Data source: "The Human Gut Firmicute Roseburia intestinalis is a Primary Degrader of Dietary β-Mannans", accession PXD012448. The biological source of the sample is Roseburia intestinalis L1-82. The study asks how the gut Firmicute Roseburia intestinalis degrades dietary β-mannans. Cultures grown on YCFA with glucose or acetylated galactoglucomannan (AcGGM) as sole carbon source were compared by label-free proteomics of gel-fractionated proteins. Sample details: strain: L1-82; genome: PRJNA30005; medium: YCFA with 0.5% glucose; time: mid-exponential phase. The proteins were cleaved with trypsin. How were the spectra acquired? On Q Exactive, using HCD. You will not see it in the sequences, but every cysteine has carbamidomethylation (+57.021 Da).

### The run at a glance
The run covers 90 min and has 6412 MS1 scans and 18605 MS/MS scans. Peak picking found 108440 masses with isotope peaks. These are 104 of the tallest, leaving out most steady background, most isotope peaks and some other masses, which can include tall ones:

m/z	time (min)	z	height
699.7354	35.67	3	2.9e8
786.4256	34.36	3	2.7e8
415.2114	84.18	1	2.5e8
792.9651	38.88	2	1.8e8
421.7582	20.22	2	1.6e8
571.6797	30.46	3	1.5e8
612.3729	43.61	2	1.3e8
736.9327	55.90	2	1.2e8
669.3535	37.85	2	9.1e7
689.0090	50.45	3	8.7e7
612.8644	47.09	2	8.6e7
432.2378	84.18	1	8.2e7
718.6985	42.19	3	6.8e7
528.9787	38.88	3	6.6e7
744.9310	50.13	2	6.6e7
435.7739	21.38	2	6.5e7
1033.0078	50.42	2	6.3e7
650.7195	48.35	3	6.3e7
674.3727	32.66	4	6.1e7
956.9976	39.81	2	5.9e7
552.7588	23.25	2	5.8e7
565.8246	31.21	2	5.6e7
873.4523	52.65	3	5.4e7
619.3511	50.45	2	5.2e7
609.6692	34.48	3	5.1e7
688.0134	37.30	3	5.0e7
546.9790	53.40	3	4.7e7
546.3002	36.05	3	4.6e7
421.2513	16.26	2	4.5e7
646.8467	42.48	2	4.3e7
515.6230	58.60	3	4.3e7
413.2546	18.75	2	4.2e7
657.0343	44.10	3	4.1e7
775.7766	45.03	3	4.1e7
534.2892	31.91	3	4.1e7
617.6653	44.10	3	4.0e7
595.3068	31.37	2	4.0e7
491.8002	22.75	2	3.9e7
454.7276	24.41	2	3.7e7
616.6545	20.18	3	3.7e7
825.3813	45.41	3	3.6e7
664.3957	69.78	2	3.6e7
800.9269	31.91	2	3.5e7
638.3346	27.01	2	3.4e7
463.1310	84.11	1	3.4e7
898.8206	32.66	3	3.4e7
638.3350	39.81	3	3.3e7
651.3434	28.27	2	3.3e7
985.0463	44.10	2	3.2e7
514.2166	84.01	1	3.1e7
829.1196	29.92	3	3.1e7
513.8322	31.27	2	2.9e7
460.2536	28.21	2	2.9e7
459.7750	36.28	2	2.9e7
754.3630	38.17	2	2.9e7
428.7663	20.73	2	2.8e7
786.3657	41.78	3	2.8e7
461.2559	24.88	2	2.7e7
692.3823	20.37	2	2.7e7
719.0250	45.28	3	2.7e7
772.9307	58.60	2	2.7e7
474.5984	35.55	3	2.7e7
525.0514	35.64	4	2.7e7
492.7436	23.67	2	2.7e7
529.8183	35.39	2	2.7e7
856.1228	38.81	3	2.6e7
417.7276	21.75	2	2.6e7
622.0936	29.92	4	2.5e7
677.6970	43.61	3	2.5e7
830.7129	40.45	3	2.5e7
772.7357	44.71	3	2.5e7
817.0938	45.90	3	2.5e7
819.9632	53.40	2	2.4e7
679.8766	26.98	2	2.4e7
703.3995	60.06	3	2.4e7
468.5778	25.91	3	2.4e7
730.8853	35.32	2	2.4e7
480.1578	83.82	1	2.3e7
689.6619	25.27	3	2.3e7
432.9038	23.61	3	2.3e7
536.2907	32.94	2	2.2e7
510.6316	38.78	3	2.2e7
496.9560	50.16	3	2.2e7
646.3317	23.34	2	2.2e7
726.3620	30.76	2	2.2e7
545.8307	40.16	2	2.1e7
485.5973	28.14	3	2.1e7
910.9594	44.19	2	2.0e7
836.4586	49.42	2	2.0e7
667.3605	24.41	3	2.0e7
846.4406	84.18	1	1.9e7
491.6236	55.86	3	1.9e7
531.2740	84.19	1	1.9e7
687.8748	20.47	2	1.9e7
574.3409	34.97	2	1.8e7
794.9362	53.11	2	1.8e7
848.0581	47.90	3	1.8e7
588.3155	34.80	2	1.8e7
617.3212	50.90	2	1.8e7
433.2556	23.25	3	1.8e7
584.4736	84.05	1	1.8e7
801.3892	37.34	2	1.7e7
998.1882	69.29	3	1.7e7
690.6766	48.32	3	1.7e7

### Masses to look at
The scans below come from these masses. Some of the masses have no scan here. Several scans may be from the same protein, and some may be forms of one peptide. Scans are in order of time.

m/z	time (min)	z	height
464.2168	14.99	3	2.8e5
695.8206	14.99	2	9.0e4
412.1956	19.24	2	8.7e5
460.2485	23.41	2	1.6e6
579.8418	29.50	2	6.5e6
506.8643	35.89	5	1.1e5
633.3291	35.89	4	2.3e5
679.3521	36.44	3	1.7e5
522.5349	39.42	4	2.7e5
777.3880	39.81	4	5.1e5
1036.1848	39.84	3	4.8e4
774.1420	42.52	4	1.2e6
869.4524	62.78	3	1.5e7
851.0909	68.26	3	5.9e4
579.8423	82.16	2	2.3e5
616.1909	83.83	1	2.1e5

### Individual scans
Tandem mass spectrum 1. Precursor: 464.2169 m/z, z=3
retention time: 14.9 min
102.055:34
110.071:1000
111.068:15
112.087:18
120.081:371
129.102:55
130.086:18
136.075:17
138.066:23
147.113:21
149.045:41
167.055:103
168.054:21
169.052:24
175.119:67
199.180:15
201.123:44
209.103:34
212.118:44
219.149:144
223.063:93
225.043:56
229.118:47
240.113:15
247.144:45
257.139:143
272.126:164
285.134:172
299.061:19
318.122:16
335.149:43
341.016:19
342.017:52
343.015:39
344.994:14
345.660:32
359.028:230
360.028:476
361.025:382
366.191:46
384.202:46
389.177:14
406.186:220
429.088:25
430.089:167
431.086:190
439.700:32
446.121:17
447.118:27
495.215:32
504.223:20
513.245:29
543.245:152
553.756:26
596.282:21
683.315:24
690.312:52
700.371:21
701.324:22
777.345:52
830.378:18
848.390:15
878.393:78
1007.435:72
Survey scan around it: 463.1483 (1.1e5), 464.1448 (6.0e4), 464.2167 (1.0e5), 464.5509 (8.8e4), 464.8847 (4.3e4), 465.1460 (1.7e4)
Suggested sequence: HFVETSFHACR
Posterior probability: 99%
Not ruled out: none in contention
Assignments:
110.07 → imm(H)
120.08 → imm(F)
406.19 → y3
285.13 → b2
272.13 → y4++
543.25 → y4
219.15 → internal FV-CO
257.14 → a2
878.39 → y7
1007.44 → y8
175.12 → y1
777.35 → y6
690.31 → y5
229.12 → internal VE
384.20 → b3
366.19 → b3-H2O
247.14 → internal FV
201.12 → internal VE-CO
335.15 → y2
102.06 → imm(E)
209.10 → internal HA
345.66 → y5++
439.70 → y7++
495.22 → y8-H2O++
513.25 → b4
553.76 → y9++
683.32 → b6-H2O
701.32 → b6
596.28 → b5-H2O
504.22 → y8++
830.38 → b7-H2O
112.09 → imm(R-NH3)
318.12 → y2-NH3
848.39 → b7
389.18 → y6++

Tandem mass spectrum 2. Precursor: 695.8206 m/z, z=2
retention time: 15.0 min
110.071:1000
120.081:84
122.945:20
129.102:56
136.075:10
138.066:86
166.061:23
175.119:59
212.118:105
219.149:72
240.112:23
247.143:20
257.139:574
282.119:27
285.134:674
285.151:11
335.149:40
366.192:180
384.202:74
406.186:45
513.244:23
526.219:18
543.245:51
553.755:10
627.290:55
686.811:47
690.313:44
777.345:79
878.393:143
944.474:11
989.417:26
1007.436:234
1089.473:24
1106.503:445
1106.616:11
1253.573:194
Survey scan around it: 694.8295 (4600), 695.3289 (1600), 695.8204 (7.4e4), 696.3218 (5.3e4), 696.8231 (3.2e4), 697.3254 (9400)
The same neutral mass as scan 1, in a different charge state and at about the same time. Recurring here: scan 1's y2, y3, y4, y5, y6, y7, y8 and y9++.
Suggested sequence: HFVETSFHACR
Posterior probability: 99%
Not ruled out: none in contention
Assignments:
110.07 → imm(H)
285.13 → b2
257.14 → a2
1106.50 → y9
1007.44 → y8
1253.57 → y10
366.19 → b3-H2O
878.39 → y7
120.08 → imm(F)
777.35 → y6
384.20 → b3
219.15 → internal FV-CO
175.12 → y1
627.29 → y10++
543.25 → y4
686.81 → p-H2O++
406.19 → y3
690.31 → y5
335.15 → y2
989.42 → y8-H2O
1089.47 → y9-NH3
513.24 → b4
247.14 → internal FV
526.22 → y4-NH3
553.76 → y9++

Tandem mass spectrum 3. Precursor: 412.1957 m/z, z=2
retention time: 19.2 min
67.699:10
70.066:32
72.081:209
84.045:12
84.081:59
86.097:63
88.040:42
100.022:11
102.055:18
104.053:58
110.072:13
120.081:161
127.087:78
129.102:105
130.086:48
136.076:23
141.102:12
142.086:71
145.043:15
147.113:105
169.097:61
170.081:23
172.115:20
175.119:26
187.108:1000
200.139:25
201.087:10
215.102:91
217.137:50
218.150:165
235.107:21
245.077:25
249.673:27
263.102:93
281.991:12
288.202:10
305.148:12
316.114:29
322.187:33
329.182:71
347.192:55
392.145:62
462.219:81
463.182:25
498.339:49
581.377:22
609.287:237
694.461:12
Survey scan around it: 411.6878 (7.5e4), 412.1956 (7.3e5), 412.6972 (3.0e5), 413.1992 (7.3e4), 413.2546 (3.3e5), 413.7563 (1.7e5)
Suggested sequence: DVFDEAK
Posterior probability: 99%
Not ruled out: none in contention
Assignments:
187.11 → a2
609.29 → y5
72.08 → imm(V)
218.15 → y2
120.08 → imm(F)
129.10 → y1-H2O
147.11 → y1
263.10 → internal FD
215.10 → b2
462.22 → y4
329.18 → y3-H2O
392.15 → internal FDE
84.08 → imm(K-NH3)
347.19 → y3
130.09 → y1-NH3
88.04 → a1
316.11 → internal DEA
245.08 → internal DE
463.18 → internal FDEA
200.14 → y2-H2O
235.11 → internal FD-CO
102.06 → imm(E)
305.15 → y5++
84.05 → imm(E-H2O)
201.09 → internal EA

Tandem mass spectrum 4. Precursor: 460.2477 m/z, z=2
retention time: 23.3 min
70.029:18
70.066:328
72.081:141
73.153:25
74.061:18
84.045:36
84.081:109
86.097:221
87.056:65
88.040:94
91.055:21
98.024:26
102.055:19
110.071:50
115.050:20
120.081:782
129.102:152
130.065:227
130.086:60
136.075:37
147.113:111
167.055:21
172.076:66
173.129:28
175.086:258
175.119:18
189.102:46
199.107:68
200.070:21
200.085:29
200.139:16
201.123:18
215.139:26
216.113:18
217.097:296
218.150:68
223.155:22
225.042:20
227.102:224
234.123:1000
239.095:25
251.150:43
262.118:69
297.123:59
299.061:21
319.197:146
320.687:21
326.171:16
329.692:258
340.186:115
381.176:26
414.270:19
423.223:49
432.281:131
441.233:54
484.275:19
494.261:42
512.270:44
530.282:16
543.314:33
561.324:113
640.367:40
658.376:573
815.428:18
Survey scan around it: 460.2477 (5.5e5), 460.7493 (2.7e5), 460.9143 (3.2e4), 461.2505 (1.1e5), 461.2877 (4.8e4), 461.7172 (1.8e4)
Suggested sequence: NFPELTAK
Posterior probability: 99%
Not ruled out: none in contention
Assignments:
234.12 → a2
120.08 → imm(F)
658.38 → y6
70.07 → imm(P)
329.69 → y6++
227.10 → internal PE
86.10 → imm(L/I)
129.10 → y1-H2O
319.20 → y3
432.28 → y4
340.19 → internal PEL
561.32 → y5
147.11 → y1
84.08 → imm(K-NH3)
262.12 → b2
218.15 → y2
199.11 → internal PE-CO
87.06 → a1
130.09 → y1-NH3
441.23 → internal PELT
512.27 → internal PELTA
640.37 → y6-H2O
84.05 → imm(E-H2O)
543.31 → y5-H2O
215.14 → internal LT
320.69 → y6-H2O++
102.06 → imm(E)
414.27 → y4-H2O
201.12 → y2-NH3
74.06 → imm(T)
200.14 → y2-H2O

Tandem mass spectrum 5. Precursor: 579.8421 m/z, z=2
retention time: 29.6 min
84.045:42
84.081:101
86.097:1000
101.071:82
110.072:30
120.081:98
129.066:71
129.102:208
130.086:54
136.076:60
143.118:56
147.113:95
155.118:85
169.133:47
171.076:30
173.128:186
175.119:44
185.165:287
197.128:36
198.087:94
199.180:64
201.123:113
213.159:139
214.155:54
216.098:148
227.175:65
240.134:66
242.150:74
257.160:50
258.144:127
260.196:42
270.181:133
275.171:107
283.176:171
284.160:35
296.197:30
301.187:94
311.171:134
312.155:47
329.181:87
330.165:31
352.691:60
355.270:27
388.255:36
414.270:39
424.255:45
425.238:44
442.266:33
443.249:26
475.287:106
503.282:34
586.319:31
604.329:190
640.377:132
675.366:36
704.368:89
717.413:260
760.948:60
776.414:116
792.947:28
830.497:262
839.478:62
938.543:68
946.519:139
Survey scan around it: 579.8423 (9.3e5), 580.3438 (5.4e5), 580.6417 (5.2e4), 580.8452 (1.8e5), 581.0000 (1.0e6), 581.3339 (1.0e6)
Suggested sequence: AGSILIESIQK
Posterior probability: 99%
Not ruled out: none in contention
Assignments:
86.10 → imm(L/I)
830.50 → y7
717.41 → y6
129.10 → y1-H2O
604.33 → y5
173.13 → internal SI-CO
216.10 → b3
311.17 → b4-H2O
258.14 → y2-NH3
201.12 → internal SI
275.17 → y2
475.29 → y4
84.08 → imm(K-NH3)
147.11 → y1
301.19 → a4
198.09 → b3-H2O
329.18 → b4
101.07 → a2
242.15 → internal IQ
129.07 → b2
227.18 → internal IL
199.18 → internal IL-CO
214.16 → internal IQ-CO
130.09 → y1-NH3
257.16 → y2-H2O
312.16 → internal IES-H2O
424.26 → b5-H2O
84.05 → imm(E-H2O)
414.27 → a5
388.26 → y3
442.27 → b5
330.17 → internal IES
586.32 → y5-H2O
443.25 → internal LIES

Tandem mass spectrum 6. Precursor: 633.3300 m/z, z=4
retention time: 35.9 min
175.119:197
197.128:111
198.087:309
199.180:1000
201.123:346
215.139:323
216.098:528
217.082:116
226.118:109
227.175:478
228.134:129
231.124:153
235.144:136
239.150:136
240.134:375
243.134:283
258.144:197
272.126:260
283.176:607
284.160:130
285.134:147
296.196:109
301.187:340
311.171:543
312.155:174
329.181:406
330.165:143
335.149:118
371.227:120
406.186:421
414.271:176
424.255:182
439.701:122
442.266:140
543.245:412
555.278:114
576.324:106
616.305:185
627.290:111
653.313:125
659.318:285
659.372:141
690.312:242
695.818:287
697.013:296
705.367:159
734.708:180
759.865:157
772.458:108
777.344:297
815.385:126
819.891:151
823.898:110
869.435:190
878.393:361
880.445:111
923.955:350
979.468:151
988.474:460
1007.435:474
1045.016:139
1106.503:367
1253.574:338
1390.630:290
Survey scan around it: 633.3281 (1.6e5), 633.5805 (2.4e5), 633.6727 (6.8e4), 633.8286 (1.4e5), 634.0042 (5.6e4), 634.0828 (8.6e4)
Against scan 1, the neutral mass is about 1139.66 Da heavier. Recurring here: scan 1's y3, y4, y4++, y5, y6, y7, y7++ and y8.
Suggested sequence: AGSILIESIQKHFVETSFHACR
Posterior probability: 99%
Not ruled out: none in contention
Assignments:
199.18 → internal IL-CO
311.17 → b4-H2O
216.10 → b3
227.18 → internal IL
1007.44 → y8
988.47 → y16++
406.19 → y3
543.25 → y4
329.18 → b4
240.13 → internal GSI-H2O
1106.50 → y9
878.39 → y7
923.96 → y15++
201.12 → internal SI
301.19 → a4
1253.57 → y10
215.14 → internal IE-CO
198.09 → b3-H2O
777.34 → y6
697.01 → y17+++
1390.63 → y11
695.82 → y11++
659.32 → y16+++
243.13 → internal IE
272.13 → y4++
690.31 → y5
175.12 → y1
258.14 → internal GSI
616.31 → y15+++
424.26 → b5-H2O
734.71 → y18+++
414.27 → a5
312.16 → internal IES-H2O
759.87 → y12++
979.47 → y16-H2O++
285.13 → internal HF
330.17 → internal IES
442.27 → b5
1045.02 → y17++
815.39 → y13-NH3++
439.70 → y7++
371.23 → internal GSIL
335.15 → y2
217.08 → internal ES
627.29 → y10++
880.45 → y14++
823.90 → y13++

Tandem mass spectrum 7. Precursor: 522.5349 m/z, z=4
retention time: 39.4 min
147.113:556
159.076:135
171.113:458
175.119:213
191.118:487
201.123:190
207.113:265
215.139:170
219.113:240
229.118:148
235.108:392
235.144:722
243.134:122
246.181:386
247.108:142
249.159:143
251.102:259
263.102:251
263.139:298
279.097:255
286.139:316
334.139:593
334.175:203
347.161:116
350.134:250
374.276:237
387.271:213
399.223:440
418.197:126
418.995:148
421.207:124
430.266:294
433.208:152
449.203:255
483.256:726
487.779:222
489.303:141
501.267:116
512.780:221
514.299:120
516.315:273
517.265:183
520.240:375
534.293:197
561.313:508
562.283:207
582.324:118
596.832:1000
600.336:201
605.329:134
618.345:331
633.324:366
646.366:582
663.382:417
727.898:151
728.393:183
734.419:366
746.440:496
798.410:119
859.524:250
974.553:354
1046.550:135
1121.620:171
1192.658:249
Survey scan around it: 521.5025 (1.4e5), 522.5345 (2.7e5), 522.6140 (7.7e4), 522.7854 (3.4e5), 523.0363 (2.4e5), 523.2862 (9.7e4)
Suggested sequence: LGLDYAYVAFDIKEDKVK
Posterior probability: 99%
Not ruled out: none in contention
Assignments:
596.83 → y10++
235.14 → internal YV-CO
334.14 → internal AFD
646.37 → y11++
147.11 → y1
561.31 → y9++
746.44 → y6
191.12 → internal AF-CO
171.11 → b2
399.22 → b4
235.11 → internal YA
246.18 → y2
633.32 → b6
974.55 → y8
618.35 → y5
286.14 → internal GLD
263.14 → internal YV
430.27 → y7++
207.11 → internal YA-CO
251.10 → internal DY-CO
279.10 → internal DY
449.20 → internal GLDY
263.10 → internal FD
350.13 → internal DYA
859.52 → y7
1192.66 → y10
219.11 → internal AF
374.28 → y3
487.78 → y8++
562.28 → b5
334.18 → internal AYV
600.34 → y5-H2O
534.29 → a5
201.12 → internal LD-CO
728.39 → y12++ isotope
1121.62 → y9
433.21 → internal VAFD
727.90 → y12++
229.12 → internal LD
489.30 → y4
605.33 → a6
501.27 → internal KEDK

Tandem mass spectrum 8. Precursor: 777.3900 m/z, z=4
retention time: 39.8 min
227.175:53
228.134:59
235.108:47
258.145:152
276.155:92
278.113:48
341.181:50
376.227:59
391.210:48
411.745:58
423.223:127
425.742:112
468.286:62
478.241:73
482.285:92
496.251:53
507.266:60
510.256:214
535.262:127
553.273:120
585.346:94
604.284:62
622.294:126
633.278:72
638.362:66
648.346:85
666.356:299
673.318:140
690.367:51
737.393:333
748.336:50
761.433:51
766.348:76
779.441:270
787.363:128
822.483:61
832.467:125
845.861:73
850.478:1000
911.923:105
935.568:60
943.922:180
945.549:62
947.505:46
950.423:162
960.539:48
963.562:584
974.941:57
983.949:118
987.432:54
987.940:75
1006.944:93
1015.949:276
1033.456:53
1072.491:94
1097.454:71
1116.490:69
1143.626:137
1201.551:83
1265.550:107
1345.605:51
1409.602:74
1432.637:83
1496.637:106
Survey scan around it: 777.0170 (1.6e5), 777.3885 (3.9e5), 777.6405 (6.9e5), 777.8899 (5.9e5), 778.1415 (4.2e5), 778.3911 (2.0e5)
Suggested sequence: ISGHTGLLALIGSPVGHSGSPAM[+15.9949]YNYSFEK
Posterior probability: 65%
Not ruled out: ISGHTGLLALIGSPVGHSGSPSMYNYSFEK (30%)
Another sequence also explains some of the peaks.
Assignments, assuming the first:
850.48 → b9
963.56 → b10
666.36 → b7
1015.95 → y19++
779.44 → b8
510.26 → y4
943.92 → y17++
950.42 → y7
258.15 → b3
673.32 → y5
787.36 → y6
423.22 → y3
535.26 → b6-H2O
832.47 → b9-H2O
553.27 → b6
983.95 → y19-CH4SO++
425.74 → b9++
1265.55 → y10
1496.64 → y13
911.92 → y17-CH4SO++
1072.49 → y20++
1006.94 → y19-H2O++
276.16 → y2
482.29 → b10++
648.35 → b7-H2O
1201.55 → y10-CH4SO
1432.64 → y13-CH4SO
987.94 → y18++ isotope
1409.60 → y12
845.86 → y15++
478.24 → b5-H2O
633.28 → y10++
1097.45 → y8
638.36 → a7
945.55 → b10-H2O
822.48 → a9
935.57 → a10
987.43 → y18++
496.25 → b5
227.18 → internal LL
1033.46 → y8-CH4SO
1345.61 → y12-CH4SO
761.43 → b8-H2O
341.18 → internal GSPV
278.11 → internal YN
391.21 → internal PVGH
235.11 → internal SF

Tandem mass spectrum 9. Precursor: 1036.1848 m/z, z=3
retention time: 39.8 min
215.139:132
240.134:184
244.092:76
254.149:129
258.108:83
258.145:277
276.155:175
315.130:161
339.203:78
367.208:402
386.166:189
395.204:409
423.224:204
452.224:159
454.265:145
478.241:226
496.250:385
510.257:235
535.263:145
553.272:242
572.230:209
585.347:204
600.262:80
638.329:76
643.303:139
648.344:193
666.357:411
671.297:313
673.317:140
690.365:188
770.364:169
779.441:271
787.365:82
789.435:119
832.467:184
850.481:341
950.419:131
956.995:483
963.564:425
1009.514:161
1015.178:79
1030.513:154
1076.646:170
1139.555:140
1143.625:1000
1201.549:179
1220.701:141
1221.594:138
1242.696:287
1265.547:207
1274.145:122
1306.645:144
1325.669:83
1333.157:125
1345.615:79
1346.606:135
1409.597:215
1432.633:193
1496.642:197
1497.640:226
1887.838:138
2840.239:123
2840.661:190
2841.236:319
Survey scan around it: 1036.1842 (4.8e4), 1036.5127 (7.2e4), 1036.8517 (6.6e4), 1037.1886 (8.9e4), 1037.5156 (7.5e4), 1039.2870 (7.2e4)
Suggested sequence: ISGHTGLLALIGSPVGHSGSPSMYNYSFEK
Posterior probability: 85%
Not ruled out: something else (15%)
Assignments:
963.56 → b10
666.36 → b7
395.20 → b4
367.21 → a4
496.25 → b5
850.48 → b9
258.15 → b3
779.44 → b8
553.27 → b6
510.26 → y4
478.24 → b5-H2O
1497.64 → y13 isotope
1409.60 → y12
1265.55 → y10
423.22 → y3
1496.64 → y13
648.34 → b7-H2O
240.13 → b3-H2O
832.47 → b9-H2O
276.16 → y2
1076.65 → b11
1030.51 → p-NH3+++
535.26 → b6-H2O
1220.70 → b13
673.32 → y5
950.42 → y7
254.15 → internal PVG
787.37 → y6

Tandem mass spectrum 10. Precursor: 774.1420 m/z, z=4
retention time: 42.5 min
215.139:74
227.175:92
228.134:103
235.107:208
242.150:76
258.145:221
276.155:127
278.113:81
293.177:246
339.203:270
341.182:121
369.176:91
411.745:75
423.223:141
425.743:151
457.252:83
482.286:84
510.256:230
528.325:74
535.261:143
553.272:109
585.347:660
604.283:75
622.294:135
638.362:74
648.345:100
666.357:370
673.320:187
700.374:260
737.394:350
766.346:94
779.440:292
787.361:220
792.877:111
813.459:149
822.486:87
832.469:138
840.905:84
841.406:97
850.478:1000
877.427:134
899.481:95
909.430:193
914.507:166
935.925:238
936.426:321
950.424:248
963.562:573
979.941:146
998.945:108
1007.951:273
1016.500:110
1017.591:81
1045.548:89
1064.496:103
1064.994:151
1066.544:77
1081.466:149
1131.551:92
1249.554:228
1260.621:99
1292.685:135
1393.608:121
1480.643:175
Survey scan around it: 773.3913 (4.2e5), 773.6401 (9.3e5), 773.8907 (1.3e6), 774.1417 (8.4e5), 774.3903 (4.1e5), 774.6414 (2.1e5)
Suggested sequence: ISGHTGLLALIGSPVGHSGSPAMYNYSFEK selected as M+3
Posterior probability: 99%
Not ruled out: none in contention
Assignments:
850.48 → b9
963.56 → b10
666.36 → b7
936.43 → y17++ isotope
779.44 → b8
1007.95 → y19++
950.42 → y7
935.93 → y17++
510.26 → y4
1249.55 → y10
258.15 → b3
787.36 → y6
235.11 → internal SF
673.32 → y5
1480.64 → y13
425.74 → b9++
1064.99 → y20++ isotope
1081.47 → y8
535.26 → b6-H2O
423.22 → y3
832.47 → b9-H2O
276.16 → y2
1393.61 → y12
341.18 → internal GSPV
553.27 → b6
998.95 → y19-H2O++
1064.50 → y20++
648.35 → b7-H2O
1260.62 → y24-H2O++
227.18 → internal LL
822.49 → a9
482.29 → b10++
278.11 → internal YN
638.36 → a7

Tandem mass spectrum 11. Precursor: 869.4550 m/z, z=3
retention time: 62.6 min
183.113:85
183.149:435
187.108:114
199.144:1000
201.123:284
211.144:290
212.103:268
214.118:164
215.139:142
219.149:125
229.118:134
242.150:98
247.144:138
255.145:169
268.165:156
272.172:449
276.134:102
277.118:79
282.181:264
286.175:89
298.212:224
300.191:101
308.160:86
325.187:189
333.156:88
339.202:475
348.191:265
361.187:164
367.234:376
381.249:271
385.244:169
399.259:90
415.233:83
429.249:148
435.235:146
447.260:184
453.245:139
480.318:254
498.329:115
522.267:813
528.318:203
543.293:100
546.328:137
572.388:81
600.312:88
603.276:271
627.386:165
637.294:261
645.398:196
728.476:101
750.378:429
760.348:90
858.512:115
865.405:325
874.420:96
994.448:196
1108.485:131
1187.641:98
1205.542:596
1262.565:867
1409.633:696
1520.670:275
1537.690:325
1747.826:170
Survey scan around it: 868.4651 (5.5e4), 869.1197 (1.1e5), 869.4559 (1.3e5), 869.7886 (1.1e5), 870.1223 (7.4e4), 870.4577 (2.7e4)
Suggested sequence: no reliable match
Seems to contain ions of: VVVSIFVNPIQFGPNEDLDSYPR/3 at m/z 869.12, with b2 199.14, y2 272.17, b3 298.21, b4 385.24, y3 435.24, b5 498.33, y4 522.27, y5 637.29, b6 645.40, y6 750.38, b8 858.51, y7 865.41, y8 994.45, y9 1108.49, y10 1205.54, y11 1262.57, y12 1409.63, y13 1537.69, y15 1747.83

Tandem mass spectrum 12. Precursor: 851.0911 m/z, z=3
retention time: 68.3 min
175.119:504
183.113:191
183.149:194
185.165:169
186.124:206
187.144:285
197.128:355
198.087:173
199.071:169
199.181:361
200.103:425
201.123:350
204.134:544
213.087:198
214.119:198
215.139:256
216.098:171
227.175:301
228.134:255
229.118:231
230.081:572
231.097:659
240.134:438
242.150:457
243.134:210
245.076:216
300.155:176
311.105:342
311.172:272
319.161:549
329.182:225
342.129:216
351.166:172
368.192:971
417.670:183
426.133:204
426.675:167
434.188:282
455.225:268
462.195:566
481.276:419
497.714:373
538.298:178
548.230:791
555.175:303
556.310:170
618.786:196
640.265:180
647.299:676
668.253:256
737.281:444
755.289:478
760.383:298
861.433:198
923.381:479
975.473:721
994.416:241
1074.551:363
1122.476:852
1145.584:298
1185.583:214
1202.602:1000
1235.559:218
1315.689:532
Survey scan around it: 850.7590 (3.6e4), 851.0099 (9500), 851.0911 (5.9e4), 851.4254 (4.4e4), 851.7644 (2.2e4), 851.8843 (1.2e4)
Suggested sequence: YM[+15.9949]DELSPAAQIIGAVNTIVNDN[+0.9840]GK selected as M+1
Posterior probability: 90%
Not ruled out: none in contention
Assignments:
1202.60 → y12
368.19 → internal PAAQ
1122.48 → b10
548.23 → y5
975.47 → y9
647.30 → y6
319.16 → y3
204.13 → y2
1315.69 → y13
923.38 → b8
755.29 → b6
242.15 → internal QI
737.28 → b6-H2O
240.13 → internal PAA
200.10 → internal AQ
481.28 → internal PAAQI
1074.55 → y10
199.18 → internal II-CO
197.13 → internal TI-H2O
201.12 → internal LS
311.11 → b2
555.18 → b4
227.18 → internal II
760.38 → y7
1145.58 → y11
187.14 → internal TI-CO
434.19 → y4
311.17 → internal NTI-H2O
215.14 → internal TI
668.25 → b5
228.13 → internal GAV
994.42 → b9
329.18 → internal NTI
1235.56 → b11
245.08 → internal DE
1185.58 → y12-NH3
243.13 → internal EL
186.12 → y2-H2O
426.13 → b3
214.12 → internal VN
861.43 → y8
183.11 → internal LS-H2O
640.27 → a5
198.09 → internal NT-H2O
216.10 → internal NT

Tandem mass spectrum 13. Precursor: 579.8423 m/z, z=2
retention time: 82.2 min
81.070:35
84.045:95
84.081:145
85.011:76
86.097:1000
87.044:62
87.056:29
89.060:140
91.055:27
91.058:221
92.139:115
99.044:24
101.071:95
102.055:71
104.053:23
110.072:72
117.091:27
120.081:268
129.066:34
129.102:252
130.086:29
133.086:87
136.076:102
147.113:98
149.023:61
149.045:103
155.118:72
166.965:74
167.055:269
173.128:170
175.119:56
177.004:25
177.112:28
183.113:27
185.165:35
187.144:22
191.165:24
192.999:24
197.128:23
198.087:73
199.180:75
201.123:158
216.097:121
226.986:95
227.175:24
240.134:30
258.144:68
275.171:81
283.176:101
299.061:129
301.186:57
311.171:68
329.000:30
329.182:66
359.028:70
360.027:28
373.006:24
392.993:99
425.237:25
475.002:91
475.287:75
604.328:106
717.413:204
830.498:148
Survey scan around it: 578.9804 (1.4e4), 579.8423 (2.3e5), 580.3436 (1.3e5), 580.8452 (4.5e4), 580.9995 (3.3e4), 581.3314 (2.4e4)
The same precursor as scan 5, but 53 min later. Recurring here: that scan's b3, b4, y1, y2, y4, y5, y6 and y7.
Suggested sequence: AGSILIESIQK
Posterior probability: 99%
Not ruled out: none in contention
Assignments:
86.10 → imm(L/I)
129.10 → y1-H2O
717.41 → y6
830.50 → y7
84.08 → imm(K-NH3)
216.10 → b3
604.33 → y5
147.11 → y1
84.05 → imm(E-H2O)
101.07 → a2
275.17 → y2
475.29 → y4
198.09 → b3-H2O
102.06 → imm(E)
258.14 → y2-NH3
311.17 → b4-H2O
329.18 → b4
301.19 → a4
129.07 → b2
130.09 → y1-NH3

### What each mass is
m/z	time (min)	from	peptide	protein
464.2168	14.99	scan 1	HFVETSFHACR	Glucokinase (C7G9V5)
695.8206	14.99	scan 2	HFVETSFHACR	Glucokinase (C7G9V5)
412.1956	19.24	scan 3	DVFDEAK	Glucokinase (C7G9V5)
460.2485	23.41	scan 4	NFPELTAK	Glucokinase (C7G9V5)
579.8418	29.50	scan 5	AGSILIESIQK	Glucokinase (C7G9V5)
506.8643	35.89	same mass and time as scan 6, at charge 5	AGSILIESIQKHFVETSFHACR	Glucokinase (C7G9V5)
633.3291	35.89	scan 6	AGSILIESIQKHFVETSFHACR	Glucokinase (C7G9V5)
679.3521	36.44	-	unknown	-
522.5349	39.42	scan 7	LGLDYAYVAFDIKEDKVK	Shikimate dehydrogenase (NADP(+)) (A0A173VUY0)
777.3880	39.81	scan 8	ISGHTGLLALIGSPVGHSGSPAM[+15.9949]YNYSFEK (uncertain)	Shikimate dehydrogenase (NADP(+)) (A0A173VUY0), if the peptide is right
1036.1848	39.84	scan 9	ISGHTGLLALIGSPVGHSGSPSMYNYSFEK	-
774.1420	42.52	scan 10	ISGHTGLLALIGSPVGHSGSPAMYNYSFEK selected as M+3	Shikimate dehydrogenase (NADP(+)) (A0A173VUY0)
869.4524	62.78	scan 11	unknown	-
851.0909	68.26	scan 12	YM[+15.9949]DELSPAAQIIGAVNTIVNDN[+0.9840]GK selected as M+1	Shikimate dehydrogenase (NADP(+)) (A0A173VUY0)
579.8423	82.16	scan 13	AGSILIESIQK	Glucokinase (C7G9V5)
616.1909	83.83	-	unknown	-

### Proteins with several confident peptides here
- Scans 1, 2, 3, 4, 5, 6 and 13: 5 peptides of Glucokinase (ROSINTL182_06685, C7G9V5). These scans cover residues 230-244 and 286-307 of its 331 residues.
- Scans 7, 10 and 12: 3 peptides of Shikimate dehydrogenase (NADP(+)) (aroE_1, A0A173VUY0). These scans cover residues 5-52 and 79-102 of its 289 residues. Scan 8 may belong here too.